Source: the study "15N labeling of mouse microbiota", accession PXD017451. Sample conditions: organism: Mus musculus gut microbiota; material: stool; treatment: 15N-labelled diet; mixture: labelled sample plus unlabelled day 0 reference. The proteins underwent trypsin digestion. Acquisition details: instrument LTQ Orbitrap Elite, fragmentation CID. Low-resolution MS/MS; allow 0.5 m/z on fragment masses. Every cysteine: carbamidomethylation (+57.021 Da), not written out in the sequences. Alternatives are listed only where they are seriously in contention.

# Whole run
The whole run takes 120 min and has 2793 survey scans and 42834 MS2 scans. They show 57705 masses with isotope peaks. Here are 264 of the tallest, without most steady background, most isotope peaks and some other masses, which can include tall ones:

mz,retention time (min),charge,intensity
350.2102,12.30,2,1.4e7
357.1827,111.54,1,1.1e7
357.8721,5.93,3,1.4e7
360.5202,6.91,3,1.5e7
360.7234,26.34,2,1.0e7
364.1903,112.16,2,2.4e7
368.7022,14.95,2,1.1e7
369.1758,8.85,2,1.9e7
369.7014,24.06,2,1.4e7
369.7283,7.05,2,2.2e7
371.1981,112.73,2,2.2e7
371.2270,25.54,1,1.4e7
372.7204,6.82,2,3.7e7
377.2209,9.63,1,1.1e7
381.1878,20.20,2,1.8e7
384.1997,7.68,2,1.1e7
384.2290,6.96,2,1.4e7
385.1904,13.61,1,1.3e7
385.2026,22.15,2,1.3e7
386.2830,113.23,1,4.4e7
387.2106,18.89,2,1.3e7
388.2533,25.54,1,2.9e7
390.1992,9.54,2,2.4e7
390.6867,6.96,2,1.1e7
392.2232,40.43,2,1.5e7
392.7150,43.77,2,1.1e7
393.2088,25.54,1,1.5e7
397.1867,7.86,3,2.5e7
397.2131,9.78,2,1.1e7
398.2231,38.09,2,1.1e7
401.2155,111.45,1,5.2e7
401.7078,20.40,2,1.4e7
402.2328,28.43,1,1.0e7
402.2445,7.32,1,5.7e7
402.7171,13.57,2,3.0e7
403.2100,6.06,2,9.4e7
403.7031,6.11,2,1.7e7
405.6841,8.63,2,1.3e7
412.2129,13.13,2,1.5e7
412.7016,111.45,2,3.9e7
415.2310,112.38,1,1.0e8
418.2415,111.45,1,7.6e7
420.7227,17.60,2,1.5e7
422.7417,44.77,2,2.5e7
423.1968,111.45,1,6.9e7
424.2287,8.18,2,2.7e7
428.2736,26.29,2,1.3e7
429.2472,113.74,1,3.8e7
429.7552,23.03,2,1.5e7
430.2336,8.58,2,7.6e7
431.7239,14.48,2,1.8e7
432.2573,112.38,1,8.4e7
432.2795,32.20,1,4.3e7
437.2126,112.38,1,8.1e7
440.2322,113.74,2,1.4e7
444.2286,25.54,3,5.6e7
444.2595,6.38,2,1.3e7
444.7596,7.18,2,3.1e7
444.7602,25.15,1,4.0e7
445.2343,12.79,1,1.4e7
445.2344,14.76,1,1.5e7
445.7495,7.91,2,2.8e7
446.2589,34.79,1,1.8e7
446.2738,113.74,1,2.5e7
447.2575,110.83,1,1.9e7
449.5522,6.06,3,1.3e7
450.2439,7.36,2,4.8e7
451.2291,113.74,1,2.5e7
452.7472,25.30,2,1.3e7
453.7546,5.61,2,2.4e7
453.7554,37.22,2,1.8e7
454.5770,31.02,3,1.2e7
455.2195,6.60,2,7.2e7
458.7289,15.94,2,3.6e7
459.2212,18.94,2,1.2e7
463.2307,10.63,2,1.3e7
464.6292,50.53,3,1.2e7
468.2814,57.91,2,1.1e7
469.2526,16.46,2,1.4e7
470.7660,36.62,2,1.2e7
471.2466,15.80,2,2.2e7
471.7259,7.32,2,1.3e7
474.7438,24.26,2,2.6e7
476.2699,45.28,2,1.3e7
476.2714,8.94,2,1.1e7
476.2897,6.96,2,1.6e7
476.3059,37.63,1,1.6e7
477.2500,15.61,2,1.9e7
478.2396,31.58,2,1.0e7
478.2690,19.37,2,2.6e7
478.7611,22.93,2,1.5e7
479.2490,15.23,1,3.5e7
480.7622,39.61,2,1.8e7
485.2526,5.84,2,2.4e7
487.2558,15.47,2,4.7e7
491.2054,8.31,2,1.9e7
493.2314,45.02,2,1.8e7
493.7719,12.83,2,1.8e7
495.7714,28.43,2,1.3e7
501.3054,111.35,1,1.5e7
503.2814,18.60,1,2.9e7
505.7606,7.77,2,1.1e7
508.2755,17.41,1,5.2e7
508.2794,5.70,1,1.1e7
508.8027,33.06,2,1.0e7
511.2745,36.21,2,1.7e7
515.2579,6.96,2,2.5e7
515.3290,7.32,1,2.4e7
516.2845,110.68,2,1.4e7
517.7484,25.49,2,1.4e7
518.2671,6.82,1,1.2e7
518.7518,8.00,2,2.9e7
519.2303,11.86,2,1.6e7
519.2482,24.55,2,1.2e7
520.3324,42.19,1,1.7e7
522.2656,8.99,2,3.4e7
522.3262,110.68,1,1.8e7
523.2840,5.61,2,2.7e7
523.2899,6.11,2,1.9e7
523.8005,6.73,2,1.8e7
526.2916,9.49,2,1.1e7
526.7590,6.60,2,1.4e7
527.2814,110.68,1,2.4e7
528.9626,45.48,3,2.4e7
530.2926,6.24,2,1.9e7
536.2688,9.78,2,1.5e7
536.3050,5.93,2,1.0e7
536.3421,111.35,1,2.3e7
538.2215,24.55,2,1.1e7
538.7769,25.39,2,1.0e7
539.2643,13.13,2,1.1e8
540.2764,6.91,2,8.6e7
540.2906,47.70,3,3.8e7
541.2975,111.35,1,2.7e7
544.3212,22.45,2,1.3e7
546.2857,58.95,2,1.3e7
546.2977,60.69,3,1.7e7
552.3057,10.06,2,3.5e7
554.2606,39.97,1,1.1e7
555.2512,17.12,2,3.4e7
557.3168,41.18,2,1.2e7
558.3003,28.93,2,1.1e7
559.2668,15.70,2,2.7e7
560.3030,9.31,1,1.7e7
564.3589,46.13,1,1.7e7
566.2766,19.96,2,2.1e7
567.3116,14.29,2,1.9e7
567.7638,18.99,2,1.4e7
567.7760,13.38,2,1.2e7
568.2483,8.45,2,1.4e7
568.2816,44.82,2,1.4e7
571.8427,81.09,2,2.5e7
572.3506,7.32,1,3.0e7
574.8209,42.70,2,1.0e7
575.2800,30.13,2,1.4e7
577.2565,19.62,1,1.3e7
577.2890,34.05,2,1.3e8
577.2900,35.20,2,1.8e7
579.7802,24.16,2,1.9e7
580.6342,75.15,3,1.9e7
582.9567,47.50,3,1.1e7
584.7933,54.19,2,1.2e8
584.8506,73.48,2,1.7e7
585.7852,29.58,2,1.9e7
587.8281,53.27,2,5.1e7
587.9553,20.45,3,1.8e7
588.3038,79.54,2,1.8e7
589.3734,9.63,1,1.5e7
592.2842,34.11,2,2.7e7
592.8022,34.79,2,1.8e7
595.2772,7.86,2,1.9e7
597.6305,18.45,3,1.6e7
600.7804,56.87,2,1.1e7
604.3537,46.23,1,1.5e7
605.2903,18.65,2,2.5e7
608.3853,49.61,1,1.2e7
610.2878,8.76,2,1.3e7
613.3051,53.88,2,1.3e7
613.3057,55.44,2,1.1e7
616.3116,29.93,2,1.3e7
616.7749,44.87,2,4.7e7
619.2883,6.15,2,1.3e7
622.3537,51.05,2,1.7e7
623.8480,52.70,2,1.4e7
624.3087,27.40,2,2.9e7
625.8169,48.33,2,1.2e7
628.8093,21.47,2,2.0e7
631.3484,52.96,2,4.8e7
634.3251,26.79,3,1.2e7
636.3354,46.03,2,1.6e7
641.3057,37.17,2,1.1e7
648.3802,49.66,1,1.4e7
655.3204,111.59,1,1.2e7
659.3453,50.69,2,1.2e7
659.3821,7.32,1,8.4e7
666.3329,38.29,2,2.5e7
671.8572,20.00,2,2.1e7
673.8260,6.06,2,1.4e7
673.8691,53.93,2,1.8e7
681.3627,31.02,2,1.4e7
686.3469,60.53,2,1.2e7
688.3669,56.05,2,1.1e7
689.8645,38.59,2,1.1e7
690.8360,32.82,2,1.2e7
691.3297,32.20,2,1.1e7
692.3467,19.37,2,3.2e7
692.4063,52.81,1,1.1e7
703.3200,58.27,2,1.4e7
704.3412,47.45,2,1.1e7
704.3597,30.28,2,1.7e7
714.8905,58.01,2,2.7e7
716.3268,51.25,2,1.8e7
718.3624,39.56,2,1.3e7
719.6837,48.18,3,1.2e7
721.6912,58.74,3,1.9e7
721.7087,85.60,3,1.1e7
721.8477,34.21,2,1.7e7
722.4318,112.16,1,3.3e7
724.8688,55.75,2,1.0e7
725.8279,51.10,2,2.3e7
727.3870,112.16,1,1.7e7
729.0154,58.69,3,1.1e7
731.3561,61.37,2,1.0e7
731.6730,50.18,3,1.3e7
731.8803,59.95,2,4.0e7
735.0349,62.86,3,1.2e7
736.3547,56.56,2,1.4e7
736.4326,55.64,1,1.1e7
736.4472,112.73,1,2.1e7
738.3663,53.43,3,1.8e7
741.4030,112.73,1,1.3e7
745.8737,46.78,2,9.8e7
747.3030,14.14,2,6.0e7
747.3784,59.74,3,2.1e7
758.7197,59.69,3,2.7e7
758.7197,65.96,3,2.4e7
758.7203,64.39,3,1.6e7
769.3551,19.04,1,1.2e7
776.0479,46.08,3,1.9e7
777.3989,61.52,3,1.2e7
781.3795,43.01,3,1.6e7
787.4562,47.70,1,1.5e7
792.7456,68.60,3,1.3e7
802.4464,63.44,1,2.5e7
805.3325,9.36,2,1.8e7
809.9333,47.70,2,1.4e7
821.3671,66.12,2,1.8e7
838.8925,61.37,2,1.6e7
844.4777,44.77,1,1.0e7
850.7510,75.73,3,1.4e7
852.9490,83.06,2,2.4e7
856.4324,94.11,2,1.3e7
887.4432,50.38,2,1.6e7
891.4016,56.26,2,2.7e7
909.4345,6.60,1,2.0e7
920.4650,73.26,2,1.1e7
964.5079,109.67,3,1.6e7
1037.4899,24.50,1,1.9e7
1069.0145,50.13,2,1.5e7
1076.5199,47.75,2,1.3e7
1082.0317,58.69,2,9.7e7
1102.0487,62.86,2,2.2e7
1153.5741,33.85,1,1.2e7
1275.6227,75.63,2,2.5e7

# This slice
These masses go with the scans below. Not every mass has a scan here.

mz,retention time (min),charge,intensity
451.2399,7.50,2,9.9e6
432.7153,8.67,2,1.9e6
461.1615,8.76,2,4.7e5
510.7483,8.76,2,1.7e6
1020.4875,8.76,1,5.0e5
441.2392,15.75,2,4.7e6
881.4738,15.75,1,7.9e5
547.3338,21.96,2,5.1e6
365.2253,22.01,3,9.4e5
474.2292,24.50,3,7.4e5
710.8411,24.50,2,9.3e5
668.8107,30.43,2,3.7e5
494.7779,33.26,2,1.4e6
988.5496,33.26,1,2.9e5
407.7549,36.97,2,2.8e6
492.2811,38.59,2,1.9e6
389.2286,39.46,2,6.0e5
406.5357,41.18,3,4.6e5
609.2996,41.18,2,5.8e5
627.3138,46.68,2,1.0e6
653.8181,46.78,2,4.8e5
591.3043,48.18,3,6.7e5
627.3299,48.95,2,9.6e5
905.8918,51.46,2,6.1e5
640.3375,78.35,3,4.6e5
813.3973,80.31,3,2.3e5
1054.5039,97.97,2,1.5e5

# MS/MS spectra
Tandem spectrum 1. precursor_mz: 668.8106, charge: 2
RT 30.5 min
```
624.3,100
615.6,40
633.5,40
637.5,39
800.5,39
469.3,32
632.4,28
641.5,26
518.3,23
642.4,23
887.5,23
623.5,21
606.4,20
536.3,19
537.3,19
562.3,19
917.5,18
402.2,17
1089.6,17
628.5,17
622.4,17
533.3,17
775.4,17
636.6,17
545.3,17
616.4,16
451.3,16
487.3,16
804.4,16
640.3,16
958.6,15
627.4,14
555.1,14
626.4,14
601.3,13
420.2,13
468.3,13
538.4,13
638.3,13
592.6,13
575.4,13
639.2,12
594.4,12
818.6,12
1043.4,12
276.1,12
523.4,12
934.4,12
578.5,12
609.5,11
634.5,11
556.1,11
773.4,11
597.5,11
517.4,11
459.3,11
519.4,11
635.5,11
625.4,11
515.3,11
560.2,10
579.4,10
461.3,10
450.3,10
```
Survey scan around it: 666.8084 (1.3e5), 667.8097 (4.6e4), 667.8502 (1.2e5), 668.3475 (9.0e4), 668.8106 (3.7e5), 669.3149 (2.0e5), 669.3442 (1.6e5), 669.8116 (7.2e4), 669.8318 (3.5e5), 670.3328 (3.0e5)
Peptide call: FQNATNQLDNTA (prob. 80%)
Explained peaks:
y4	420.2
y5	533.3
y7	775.4
b2	276.1
b4	461.3
b5	562.3
b7	804.4
b8	917.5
b5-NH3	545.3

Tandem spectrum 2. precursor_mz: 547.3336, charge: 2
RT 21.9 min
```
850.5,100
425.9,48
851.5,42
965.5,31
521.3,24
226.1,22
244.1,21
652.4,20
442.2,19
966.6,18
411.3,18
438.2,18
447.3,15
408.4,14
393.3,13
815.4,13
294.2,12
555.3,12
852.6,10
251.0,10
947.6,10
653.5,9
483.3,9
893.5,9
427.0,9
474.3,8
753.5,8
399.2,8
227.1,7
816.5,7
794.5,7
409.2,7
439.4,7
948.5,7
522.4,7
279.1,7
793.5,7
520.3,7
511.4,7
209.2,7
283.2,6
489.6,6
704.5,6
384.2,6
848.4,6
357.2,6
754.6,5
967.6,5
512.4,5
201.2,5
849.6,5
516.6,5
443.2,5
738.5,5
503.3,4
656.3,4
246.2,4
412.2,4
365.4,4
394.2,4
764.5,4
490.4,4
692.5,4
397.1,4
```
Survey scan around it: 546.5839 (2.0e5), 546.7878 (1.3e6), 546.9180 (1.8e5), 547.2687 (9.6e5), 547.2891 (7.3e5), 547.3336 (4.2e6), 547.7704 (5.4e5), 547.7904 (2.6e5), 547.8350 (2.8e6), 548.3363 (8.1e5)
Peptide call: KDPTIPPVVK (prob. 99%)
Explained peaks:
y2	246.2
y6	652.4
y7	753.5
y8	850.5
y8 2+	425.9
y9	965.5
y9 2+	483.3
b2	244.1
b5	555.3
b8	848.4
b9	947.6
y5-H2O	521.3
b2-H2O	226.1
b4 or y4	442.2
y6 isotope	653.5
y8 isotope	851.5
y9 isotope	966.6

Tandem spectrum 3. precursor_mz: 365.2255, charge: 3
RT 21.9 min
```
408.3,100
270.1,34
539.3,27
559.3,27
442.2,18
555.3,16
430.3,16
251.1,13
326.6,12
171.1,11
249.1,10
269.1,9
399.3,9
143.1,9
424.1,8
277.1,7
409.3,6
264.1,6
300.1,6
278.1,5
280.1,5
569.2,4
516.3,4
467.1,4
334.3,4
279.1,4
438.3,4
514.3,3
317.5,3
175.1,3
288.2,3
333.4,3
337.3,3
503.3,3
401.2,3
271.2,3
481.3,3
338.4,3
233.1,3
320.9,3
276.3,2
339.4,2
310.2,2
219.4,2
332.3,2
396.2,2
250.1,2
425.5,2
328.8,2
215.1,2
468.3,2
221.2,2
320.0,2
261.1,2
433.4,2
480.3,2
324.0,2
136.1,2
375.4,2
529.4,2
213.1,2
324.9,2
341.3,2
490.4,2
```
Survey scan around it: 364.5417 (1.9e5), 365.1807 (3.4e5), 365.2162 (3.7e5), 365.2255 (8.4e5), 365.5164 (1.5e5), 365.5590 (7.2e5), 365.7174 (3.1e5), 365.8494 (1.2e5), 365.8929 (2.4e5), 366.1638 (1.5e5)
Peptide call: KDPTIPPVVK (prob. 90%)
Explained peaks:
y5	539.3
y5 2+	270.1
b3 2+	171.1
b5	555.3
b5-H2O 2+	269.1
b6 2+ or y6 2+	326.6
y4 or b4	442.2

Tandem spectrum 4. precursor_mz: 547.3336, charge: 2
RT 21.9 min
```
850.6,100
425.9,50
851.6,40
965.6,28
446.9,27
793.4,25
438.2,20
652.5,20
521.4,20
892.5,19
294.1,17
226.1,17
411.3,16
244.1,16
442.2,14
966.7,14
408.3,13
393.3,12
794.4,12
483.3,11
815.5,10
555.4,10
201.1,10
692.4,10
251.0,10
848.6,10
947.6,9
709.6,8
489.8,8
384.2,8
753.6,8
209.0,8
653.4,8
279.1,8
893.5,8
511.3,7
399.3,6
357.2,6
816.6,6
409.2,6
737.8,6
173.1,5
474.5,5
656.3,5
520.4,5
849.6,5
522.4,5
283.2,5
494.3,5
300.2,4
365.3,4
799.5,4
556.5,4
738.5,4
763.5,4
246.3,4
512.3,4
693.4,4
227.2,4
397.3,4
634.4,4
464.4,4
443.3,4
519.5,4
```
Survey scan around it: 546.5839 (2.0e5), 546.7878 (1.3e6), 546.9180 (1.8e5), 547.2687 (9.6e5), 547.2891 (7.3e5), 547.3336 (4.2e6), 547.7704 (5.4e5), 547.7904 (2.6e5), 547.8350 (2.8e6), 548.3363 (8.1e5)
Same precursor as scan 2 and at about the same time. Recurring here: scan 2's b9, y2, y6, y7, y8, y8 2+, y9 and y9 2+.
Peptide call: KDPTIPPVVK (prob. 99%)
Explained peaks:
y2	246.3
y6	652.5
y7	753.6
y8	850.6
y8 2+	425.9
y9	965.6
y9 2+	483.3
b2	244.1
b4	442.2
b5	555.4
b8	848.6
b9	947.6
y5-H2O	521.4
b2-H2O	226.1
b4 isotope	443.3
b5 isotope	556.5
y6 isotope	653.4
b8 isotope	849.6
y8 isotope	851.6
y9 isotope	966.7

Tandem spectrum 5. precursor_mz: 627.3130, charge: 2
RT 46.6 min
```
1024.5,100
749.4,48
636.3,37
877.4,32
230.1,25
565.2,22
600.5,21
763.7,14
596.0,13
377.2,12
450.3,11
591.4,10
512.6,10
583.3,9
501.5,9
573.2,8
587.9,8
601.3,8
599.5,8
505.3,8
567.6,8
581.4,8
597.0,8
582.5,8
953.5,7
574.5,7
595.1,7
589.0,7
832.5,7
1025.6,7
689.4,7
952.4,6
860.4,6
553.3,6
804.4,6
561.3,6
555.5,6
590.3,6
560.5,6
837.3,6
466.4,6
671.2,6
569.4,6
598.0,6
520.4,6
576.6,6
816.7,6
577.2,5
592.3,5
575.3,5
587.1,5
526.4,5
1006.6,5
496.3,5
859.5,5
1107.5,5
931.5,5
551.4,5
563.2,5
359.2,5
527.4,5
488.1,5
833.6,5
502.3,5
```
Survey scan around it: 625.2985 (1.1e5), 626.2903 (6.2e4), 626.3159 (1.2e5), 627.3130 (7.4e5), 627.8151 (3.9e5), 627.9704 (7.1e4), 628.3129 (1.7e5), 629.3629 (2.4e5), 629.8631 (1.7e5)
Peptide call: TQFQLADMATK (prob. 99%)
Explained peaks:
y4	450.3
y5	565.2
y6	636.3
y7	749.4
y8	877.4
y9	1024.5
y9 2+	512.6
b2	230.1
b3	377.2
b4	505.3
b6	689.4
b7	804.4
b10	1107.5
y8-H2O	859.5
y8-NH3	860.4
b3-H2O	359.2
b4-NH3	488.1
y9 isotope	1025.6

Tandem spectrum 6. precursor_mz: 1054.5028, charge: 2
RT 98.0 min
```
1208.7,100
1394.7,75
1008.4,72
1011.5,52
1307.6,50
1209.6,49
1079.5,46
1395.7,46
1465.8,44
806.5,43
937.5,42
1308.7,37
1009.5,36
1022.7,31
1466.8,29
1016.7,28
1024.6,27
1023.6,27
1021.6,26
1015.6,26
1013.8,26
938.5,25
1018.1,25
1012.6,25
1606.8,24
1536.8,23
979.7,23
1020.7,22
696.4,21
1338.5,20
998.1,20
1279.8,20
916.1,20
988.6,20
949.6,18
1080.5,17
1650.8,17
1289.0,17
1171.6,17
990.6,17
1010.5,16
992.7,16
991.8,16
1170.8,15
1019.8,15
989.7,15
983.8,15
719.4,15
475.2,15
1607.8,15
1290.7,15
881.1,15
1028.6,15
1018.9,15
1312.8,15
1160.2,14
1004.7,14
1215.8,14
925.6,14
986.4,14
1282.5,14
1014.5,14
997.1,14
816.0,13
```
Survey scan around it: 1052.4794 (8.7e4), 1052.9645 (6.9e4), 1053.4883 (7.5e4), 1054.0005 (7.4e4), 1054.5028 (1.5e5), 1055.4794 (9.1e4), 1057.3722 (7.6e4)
Peptide call: MPDLNAASVEAAMSMIAGTAR as its M+1 isotope (prob. 99%)
Explained peaks:
y5	475.2
y7	719.4
y8	806.5
y9	937.5
y10	1008.4
y11	1079.5
y12	1208.7
y13	1307.6
y14	1394.7
y15	1465.8
y16	1536.8
y17	1650.8
y20 2+	988.6
b10	1028.6
b7-NH3	696.4
y9 isotope	938.5
y10 isotope	1009.5
y11 isotope	1080.5
y12 isotope	1209.6
y13 isotope	1308.7
y14 isotope	1395.7
y15 isotope	1466.8

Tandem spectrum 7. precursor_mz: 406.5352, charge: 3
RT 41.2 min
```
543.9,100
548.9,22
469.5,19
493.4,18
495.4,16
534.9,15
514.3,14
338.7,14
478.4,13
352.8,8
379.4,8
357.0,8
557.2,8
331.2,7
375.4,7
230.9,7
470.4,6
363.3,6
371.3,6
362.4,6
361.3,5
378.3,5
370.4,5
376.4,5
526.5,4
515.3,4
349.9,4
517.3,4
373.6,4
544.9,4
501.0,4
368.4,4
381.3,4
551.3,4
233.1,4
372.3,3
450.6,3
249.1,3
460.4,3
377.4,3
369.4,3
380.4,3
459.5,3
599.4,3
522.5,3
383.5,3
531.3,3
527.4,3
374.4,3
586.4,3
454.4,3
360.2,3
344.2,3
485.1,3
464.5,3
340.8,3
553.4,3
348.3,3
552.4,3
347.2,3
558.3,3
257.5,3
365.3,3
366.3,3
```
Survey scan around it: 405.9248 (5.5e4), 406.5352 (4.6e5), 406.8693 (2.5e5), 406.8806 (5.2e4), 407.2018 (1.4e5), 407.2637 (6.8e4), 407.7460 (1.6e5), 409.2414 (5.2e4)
Peptide call: MTRPAFGGHLM (prob. 99%)
Explained peaks:
y5	514.3
y9 2+	493.4
y10 2+	543.9
b2	233.1
b9 2+	478.4
b9-H2O 2+	469.5
b10 2+ or y10-H2O 2+	534.9
y5 isotope	515.3

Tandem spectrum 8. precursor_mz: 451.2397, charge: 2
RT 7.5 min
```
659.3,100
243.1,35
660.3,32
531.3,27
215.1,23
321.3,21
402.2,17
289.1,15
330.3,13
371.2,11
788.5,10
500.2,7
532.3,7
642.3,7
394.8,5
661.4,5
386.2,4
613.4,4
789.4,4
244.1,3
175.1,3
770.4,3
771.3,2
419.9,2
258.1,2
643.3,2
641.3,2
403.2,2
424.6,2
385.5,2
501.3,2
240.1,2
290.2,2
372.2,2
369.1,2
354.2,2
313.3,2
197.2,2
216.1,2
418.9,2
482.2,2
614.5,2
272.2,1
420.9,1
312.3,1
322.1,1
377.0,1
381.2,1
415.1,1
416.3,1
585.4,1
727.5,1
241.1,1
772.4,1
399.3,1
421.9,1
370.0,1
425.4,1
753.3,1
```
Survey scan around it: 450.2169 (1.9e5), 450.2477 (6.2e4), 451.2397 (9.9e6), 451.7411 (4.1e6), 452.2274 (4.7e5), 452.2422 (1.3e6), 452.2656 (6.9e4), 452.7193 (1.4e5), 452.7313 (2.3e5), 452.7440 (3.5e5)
Peptide call: ELQEINR (prob. 85%); alternatively LEQEINR (prob. 10%)
These differ by one swap of neighbours.
Explained peaks for the first candidate:
y1	175.1
y2	289.1
y3	402.2
y4	531.3
y5	659.3
y5 2+	330.3
b2	243.1
b3	371.2
b4	500.2
b5	613.4
y5-H2O	641.3
y5-NH3	642.3
y5-H2O 2+	321.3
a2	215.1
b3 isotope	372.2
y3 isotope	403.2
b4 isotope	501.3
y4 isotope	532.3
b5 isotope	614.5
y5-NH3 isotope	643.3
y5 isotope	660.3

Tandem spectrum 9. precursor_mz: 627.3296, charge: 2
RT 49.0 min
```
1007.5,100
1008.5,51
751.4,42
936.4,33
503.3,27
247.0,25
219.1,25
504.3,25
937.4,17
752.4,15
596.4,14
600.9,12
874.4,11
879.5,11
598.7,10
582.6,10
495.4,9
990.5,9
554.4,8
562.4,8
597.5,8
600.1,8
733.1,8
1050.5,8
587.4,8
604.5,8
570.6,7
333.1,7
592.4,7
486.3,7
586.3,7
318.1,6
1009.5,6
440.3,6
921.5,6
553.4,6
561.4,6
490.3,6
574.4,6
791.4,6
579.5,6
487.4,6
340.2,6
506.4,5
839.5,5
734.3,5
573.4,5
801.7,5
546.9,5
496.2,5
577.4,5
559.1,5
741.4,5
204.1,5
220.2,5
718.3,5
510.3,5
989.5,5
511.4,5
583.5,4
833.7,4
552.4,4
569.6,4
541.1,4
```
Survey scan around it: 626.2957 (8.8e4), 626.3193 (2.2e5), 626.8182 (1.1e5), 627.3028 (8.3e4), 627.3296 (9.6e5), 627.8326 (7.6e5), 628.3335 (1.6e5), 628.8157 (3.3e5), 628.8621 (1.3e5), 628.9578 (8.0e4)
Peptide call: FVAGQFTGLEGK (prob. 99%)
Explained peaks:
y2	204.1
y3	333.1
y6	604.5
y7	751.4
y8	879.5
y8 2+	440.3
y9	936.4
y10	1007.5
b2	247.0
b3	318.1
b9	921.5
b10	1050.5
y6-H2O	586.3
y10-H2O	989.5
y10-NH3	990.5
y10-H2O 2+	495.4
b8-NH3	791.4
a2	219.1
b5 or y5	503.3
y7 isotope	752.4
y9 isotope	937.4
y10 isotope	1008.5

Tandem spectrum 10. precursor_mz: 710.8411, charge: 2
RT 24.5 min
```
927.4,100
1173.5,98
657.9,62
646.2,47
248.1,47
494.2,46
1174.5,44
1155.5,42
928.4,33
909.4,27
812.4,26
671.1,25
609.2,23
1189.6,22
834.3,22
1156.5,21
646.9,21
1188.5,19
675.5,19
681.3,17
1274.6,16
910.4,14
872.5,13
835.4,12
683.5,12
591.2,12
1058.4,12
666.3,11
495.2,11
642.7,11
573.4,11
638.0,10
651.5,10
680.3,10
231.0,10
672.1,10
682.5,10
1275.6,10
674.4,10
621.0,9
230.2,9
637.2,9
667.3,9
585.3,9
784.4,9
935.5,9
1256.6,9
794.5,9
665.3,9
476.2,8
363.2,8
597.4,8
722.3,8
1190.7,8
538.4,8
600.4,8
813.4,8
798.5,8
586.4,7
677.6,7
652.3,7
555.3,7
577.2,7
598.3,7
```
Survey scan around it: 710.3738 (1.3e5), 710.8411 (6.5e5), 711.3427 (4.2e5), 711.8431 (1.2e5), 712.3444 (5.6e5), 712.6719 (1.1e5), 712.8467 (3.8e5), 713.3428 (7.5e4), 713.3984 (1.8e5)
Peptide call: EREAGGVLDMDTK (prob. 99%)
Explained peaks:
y2	248.1
y3	363.2
y4	494.2
y5	609.2
y6	722.3
y9	935.5
y12 2+	646.2
b6	600.4
b8	812.4
b9	927.4
b10	1058.4
b11	1173.5
b12	1274.6
y2-H2O	230.2
y4-H2O	476.2
b7-H2O	681.3
b8-H2O	794.5
b9-H2O	909.4
b11-H2O	1155.5
b12-H2O	1256.6
a8	784.4
y4 isotope	495.2
b7-H2O isotope	682.5
b8 isotope	813.4
b9 isotope	928.4
b11-H2O isotope	1156.5
b11 isotope	1174.5
b12 isotope	1275.6

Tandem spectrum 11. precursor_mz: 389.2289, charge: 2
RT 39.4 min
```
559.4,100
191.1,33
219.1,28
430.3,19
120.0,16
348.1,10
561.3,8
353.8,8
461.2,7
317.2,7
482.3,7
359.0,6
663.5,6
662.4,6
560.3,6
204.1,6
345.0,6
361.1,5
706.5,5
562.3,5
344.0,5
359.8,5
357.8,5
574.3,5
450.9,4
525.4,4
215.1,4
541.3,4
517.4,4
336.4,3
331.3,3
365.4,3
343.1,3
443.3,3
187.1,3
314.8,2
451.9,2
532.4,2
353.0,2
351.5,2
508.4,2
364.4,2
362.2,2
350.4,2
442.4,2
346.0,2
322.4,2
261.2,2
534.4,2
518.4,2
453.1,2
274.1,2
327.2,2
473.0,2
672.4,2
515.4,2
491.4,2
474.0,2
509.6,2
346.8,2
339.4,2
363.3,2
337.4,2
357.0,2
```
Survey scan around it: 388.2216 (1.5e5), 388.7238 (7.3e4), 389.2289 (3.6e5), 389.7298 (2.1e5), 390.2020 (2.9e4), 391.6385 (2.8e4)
Peptide call: AFELLGK (prob. 50%); alternatively AFELIGK (prob. 50%)
These differ only by I and L, which have the same mass.
Explained peaks for the first candidate:
y2	204.1
y3	317.2
y4	430.3
y5	559.4
y6	706.5
b2	219.1
b3	348.1
b4	461.2
b5	574.3
y2-NH3	187.1
y5-H2O	541.3
b4-H2O	443.3
a2	191.1
imm. F	120.0
y5 isotope	560.3

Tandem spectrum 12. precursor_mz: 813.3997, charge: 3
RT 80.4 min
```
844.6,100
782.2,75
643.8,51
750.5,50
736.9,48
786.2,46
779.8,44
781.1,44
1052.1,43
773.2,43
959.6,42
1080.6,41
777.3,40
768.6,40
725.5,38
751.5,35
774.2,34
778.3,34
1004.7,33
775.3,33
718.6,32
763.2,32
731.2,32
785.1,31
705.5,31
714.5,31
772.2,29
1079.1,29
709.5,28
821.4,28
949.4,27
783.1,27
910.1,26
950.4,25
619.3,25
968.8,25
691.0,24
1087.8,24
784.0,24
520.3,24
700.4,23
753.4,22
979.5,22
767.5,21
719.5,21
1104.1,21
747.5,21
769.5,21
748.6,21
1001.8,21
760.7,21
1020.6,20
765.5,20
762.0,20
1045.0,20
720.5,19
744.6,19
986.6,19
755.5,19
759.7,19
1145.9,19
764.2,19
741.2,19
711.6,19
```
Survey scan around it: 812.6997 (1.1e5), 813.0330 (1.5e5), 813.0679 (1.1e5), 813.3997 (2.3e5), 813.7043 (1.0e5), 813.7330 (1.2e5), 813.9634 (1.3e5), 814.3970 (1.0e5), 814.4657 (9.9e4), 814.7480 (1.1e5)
Peptide call: TNDVAGDGTTTATVLAQAMVNAGMK as its M+1 isotope (prob. 90%)
Explained peaks:
y5	520.3
y6	619.3
y7	750.5
y8	821.4
y9	949.4
y10	1020.6
y15 2+	753.4
y21 2+	1004.7
b15 2+	709.5
b18 2+	844.6
b19 2+	910.1
b20 2+	959.6
b22 2+	1052.1
b23 2+	1080.6

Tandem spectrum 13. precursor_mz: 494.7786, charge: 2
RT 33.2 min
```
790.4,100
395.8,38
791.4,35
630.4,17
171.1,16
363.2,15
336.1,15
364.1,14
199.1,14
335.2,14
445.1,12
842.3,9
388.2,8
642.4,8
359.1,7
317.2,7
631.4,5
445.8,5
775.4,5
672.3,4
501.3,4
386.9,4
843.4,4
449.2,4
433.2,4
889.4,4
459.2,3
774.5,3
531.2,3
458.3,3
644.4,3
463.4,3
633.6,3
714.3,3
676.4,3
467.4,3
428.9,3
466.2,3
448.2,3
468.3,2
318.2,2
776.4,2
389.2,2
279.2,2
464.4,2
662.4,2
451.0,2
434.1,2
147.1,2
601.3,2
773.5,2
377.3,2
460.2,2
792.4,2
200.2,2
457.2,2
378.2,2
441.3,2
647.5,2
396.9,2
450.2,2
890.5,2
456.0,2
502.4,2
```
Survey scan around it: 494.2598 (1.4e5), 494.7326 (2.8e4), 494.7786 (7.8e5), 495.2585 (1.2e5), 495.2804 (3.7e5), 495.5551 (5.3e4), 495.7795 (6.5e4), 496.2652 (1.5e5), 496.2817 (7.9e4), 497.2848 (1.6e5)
Peptide call: VVCELAGIK (prob. 99%)
Explained peaks:
y1	147.1
y3	317.2
y4	388.2
y5	501.3
y6	630.4
y7	790.4
y7 2+	395.8
y8	889.4
y8 2+	445.1
b2	199.1
b3	359.1
b5	601.3
b6	672.3
b8	842.3
a2	171.1
y4 isotope	389.2
y5 isotope	502.4
y6 isotope	631.4
y7 isotope	791.4
b8 isotope	843.4
y8 isotope	890.5

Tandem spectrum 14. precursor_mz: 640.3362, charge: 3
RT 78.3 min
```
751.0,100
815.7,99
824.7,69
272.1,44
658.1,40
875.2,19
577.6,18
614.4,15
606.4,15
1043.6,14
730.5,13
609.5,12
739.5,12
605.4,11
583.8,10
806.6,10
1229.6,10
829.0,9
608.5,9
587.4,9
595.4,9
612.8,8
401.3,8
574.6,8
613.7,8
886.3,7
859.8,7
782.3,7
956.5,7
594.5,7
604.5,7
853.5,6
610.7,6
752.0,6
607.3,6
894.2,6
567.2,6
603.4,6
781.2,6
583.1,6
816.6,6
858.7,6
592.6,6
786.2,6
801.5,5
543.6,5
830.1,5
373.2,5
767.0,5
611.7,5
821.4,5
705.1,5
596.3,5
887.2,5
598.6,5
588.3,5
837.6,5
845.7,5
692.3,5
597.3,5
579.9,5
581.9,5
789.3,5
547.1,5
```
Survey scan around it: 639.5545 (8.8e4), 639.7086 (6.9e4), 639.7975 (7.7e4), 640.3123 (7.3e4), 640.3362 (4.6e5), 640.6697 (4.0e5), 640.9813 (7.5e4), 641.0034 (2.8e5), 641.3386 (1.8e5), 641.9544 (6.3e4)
Peptide call: GLTFWSPNVNIFRDPR (prob. 99%)
Explained peaks:
y10 2+	614.4
y11 2+	658.1
y12 2+	751.0
y14 2+	875.2
y14 3+	583.8
b5	605.4
b6	692.3
b7	789.3
b11	1229.6
b13 2+	767.0
b4-H2O	401.3
b11-H2O 2+	606.4
y2 or b3	272.1
b14-H2O 2+ or y13-H2O 2+	815.7
y13 2+ or b14 2+	824.7

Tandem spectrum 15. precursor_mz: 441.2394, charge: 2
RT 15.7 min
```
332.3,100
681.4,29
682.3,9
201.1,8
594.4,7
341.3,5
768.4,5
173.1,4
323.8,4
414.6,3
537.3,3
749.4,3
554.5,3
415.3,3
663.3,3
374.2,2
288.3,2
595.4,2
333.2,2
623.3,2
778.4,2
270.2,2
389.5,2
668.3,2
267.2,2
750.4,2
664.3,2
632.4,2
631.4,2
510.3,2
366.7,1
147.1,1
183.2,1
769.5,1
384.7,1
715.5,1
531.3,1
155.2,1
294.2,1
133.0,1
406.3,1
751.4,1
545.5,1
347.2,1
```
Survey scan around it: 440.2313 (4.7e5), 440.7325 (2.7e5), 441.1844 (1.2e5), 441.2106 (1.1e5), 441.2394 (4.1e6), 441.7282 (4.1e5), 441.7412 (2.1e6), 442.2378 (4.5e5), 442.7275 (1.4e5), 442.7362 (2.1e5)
Peptide call: LSSGYKIN (prob. 99%)
Explained peaks:
y3	374.2
y4	537.3
y5	594.4
y6	681.4
y6 2+	341.3
y7	768.4
b2	201.1
b3	288.3
b7	749.4
y6-H2O	663.3
y6-H2O 2+	332.3
a2	173.1
y5 isotope	595.4
y6 isotope	682.3
y7 isotope	769.5

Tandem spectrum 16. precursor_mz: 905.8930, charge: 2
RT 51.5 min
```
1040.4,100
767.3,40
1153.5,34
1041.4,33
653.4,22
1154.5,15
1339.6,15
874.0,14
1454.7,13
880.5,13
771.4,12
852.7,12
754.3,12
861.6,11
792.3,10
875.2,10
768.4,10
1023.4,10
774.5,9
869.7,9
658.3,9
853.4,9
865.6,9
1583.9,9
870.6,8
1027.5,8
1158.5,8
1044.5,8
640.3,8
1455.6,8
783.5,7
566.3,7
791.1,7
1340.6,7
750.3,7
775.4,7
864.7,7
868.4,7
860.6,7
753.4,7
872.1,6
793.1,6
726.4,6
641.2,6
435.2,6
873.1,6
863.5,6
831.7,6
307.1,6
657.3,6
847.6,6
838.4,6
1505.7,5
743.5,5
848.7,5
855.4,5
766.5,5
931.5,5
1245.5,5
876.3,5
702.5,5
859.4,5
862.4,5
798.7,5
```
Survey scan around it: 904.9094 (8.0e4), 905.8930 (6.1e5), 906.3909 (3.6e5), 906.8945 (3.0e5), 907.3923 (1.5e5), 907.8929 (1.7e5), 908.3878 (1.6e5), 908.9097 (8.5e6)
Peptide call: NLEDGEICLNSMQCK (prob. 99%)
Explained peaks:
y2	307.1
y3	435.2
y4	566.3
y5	653.4
y6	767.3
y7	880.5
y8	1040.4
y9	1153.5
y11	1339.6
y12	1454.7
y13 2+	792.3
b6	658.3
b7	771.4
b8	931.5
b9	1044.5
b10	1158.5
b11	1245.5
y6-NH3	750.3
y7-NH3	863.5
y8-NH3	1023.4
b6-H2O	640.3
b7-H2O	753.4
b7-NH3	754.3
b9-NH3	1027.5
y6 isotope	768.4
y8 isotope	1041.4
y9 isotope	1154.5
y11 isotope	1340.6
y12 isotope	1455.6

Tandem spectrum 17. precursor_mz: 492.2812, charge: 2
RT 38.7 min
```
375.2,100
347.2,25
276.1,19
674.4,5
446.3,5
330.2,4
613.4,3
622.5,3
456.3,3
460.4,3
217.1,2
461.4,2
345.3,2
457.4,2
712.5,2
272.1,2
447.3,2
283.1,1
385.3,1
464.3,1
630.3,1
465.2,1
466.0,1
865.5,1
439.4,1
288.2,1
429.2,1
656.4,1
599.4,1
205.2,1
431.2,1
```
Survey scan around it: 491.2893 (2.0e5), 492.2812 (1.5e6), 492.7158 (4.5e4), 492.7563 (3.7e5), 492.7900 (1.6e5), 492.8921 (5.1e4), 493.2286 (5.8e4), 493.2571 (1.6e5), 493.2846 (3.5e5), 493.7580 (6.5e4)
Peptide call: AAEVDIIPR (prob. 75%)
Explained peaks:
y3	385.3
y5	613.4

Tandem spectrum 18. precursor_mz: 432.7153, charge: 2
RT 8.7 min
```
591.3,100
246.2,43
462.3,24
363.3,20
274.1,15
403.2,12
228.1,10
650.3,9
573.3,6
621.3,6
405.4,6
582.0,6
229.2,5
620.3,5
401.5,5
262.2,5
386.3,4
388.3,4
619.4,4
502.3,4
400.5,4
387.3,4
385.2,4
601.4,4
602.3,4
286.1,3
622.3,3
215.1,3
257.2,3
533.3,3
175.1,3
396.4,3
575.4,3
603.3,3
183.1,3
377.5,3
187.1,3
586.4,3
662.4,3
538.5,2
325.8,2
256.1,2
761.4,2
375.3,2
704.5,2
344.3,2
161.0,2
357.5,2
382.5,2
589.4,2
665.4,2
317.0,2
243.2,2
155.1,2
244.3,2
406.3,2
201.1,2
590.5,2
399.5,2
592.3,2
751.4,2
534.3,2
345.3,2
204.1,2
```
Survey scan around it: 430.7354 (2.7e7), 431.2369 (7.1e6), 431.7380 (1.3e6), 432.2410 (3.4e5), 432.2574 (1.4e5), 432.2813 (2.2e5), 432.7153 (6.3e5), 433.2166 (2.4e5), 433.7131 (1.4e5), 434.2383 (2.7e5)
Peptide call: CIEVTSR (prob. 98%)
Explained peaks:
y1	175.1
y2	262.2
y3	363.3
y4	462.3
y5	591.3
y6	704.5
b2	274.1
b3	403.2
b4	502.3
b5	603.3
y5-H2O	573.3
b2-H2O	256.1
b3-H2O	385.2
a2	246.2
y5 isotope	592.3

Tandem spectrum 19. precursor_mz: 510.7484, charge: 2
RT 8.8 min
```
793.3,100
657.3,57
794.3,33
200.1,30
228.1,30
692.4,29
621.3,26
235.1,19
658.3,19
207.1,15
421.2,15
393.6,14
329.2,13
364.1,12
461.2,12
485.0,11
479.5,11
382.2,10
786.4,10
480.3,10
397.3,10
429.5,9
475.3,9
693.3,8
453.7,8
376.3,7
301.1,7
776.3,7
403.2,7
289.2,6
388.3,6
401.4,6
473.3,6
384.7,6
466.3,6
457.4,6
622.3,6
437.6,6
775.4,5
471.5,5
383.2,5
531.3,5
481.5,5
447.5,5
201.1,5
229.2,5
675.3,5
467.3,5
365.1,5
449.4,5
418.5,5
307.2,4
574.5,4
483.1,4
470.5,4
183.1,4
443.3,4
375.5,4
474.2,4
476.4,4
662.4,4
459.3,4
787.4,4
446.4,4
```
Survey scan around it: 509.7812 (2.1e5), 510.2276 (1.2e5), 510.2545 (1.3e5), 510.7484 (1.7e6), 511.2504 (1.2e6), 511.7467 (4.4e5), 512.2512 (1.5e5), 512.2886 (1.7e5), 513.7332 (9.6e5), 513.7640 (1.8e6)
Peptide call: NLTAMNSNR (prob. 99%)
Explained peaks:
y2	289.2
y3	376.3
y5	621.3
y6	692.4
y7	793.3
y7 2+	397.3
b2	228.1
b3	329.2
b5	531.3
y6-NH3	675.3
y7-H2O	775.4
y7-NH3	776.3
b4-H2O	382.2
a2	200.1
a3	301.1
y5 isotope	622.3
y6 isotope	693.3
y7 isotope	794.3

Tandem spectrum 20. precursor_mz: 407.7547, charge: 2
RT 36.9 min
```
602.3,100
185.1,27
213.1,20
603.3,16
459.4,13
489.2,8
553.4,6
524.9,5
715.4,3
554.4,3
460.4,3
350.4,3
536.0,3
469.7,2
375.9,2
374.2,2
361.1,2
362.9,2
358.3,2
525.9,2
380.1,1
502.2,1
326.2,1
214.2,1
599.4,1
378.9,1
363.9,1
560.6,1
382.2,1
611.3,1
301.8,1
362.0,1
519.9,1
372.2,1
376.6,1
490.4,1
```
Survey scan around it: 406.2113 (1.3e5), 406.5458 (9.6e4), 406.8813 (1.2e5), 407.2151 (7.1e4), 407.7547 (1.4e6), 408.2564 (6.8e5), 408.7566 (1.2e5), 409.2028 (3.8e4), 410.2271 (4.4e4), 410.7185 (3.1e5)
Peptide call: VLIDNIK (prob. 60%)
Explained peaks:
y4	489.2
y5	602.3
y6	715.4
b2	213.1
a2	185.1
y4 isotope	490.4
y5 isotope	603.3

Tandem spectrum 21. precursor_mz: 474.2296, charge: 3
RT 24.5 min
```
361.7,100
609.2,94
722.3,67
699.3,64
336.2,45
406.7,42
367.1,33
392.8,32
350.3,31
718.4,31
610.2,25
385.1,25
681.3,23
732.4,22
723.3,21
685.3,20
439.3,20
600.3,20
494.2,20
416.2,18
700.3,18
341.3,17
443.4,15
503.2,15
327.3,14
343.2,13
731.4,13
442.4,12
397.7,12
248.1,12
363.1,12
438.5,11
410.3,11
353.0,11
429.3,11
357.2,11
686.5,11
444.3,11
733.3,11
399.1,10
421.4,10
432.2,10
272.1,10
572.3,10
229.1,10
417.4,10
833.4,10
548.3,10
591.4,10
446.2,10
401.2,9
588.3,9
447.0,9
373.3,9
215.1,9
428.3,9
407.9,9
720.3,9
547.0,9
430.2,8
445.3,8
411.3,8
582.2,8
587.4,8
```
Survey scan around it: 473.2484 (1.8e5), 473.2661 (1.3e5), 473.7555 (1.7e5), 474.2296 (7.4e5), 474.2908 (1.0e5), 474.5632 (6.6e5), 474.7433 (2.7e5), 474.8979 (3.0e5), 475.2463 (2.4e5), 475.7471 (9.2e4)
The same neutral mass as scan 10, at another charge and at about the same time. Shared peaks include scan 10's b6, y2, y3, y4, y5 and y6.
Peptide call: EREAGGVLDMDTK (prob. 99%)
Explained peaks:
y2	248.1
y3	363.1
y4	494.2
y5	609.2
y6	722.3
y6 2+	361.7
b5 2+	272.1
b6	600.3
b7	699.3
b7 2+	350.3
b8 2+	406.7
b11 2+	587.4
b6-H2O	582.2
b7-H2O	681.3
y5 isotope	610.2
b7 isotope	700.3
y6 isotope	723.3

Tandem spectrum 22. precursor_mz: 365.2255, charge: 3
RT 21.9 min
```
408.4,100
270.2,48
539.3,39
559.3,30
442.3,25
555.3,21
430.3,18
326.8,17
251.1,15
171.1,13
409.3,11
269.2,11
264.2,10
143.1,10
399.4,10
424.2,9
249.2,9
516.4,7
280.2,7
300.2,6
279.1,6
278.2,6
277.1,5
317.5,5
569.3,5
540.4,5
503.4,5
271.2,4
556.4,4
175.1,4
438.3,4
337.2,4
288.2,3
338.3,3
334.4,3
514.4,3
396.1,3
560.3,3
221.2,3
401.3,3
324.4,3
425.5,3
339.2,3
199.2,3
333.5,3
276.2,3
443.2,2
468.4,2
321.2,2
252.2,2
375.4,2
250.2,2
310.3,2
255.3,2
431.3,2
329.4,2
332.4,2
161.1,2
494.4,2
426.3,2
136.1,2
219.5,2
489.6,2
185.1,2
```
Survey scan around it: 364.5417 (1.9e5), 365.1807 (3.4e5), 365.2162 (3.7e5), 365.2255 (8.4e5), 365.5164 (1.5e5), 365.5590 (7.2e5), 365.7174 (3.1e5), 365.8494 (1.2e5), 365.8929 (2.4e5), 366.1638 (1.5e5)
The same precursor as scan 3 and at about the same time. The peaks in common include scan 3's b3 2+, b5, y5 and y5 2+.
Peptide call: KDPTIPPVVK (prob. 95%)
Explained peaks:
y5	539.3
y5 2+	270.2
b3 2+	171.1
b5	555.3
b5-H2O 2+	269.2
y6 2+ or b6 2+	326.8
b4-H2O or y4-H2O	424.2
y4 or b4	442.3
y5 isotope	540.4
b5 isotope	556.4

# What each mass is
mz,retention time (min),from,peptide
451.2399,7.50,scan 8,ELQEINR
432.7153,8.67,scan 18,CIEVTSR
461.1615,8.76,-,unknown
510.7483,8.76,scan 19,NLTAMNSNR
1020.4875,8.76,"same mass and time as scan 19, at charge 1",NLTAMNSNR
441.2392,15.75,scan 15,LSSGYKIN
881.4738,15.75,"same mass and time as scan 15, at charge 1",LSSGYKIN
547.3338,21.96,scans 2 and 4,KDPTIPPVVK
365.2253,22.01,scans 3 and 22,KDPTIPPVVK
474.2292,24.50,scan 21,EREAGGVLDMDTK
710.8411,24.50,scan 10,EREAGGVLDMDTK
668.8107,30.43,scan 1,FQNATNQLDNTA (uncertain)
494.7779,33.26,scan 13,VVCELAGIK
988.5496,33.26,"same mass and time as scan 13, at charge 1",VVCELAGIK
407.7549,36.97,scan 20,VLIDNIK (uncertain)
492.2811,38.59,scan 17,AAEVDIIPR (uncertain)
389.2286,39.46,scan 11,AFELLGK (I or L uncertain)
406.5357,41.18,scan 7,MTRPAFGGHLM
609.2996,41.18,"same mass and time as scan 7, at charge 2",MTRPAFGGHLM
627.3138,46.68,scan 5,TQFQLADMATK
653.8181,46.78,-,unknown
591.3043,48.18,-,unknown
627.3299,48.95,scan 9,FVAGQFTGLEGK
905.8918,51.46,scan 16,NLEDGEICLNSMQCK
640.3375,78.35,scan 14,GLTFWSPNVNIFRDPR
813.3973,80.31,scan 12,TNDVAGDGTTTATVLAQAMVNAGMK as its M+1 isotope
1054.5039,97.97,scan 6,MPDLNAASVEAAMSMIAGTAR as its M+1 isotope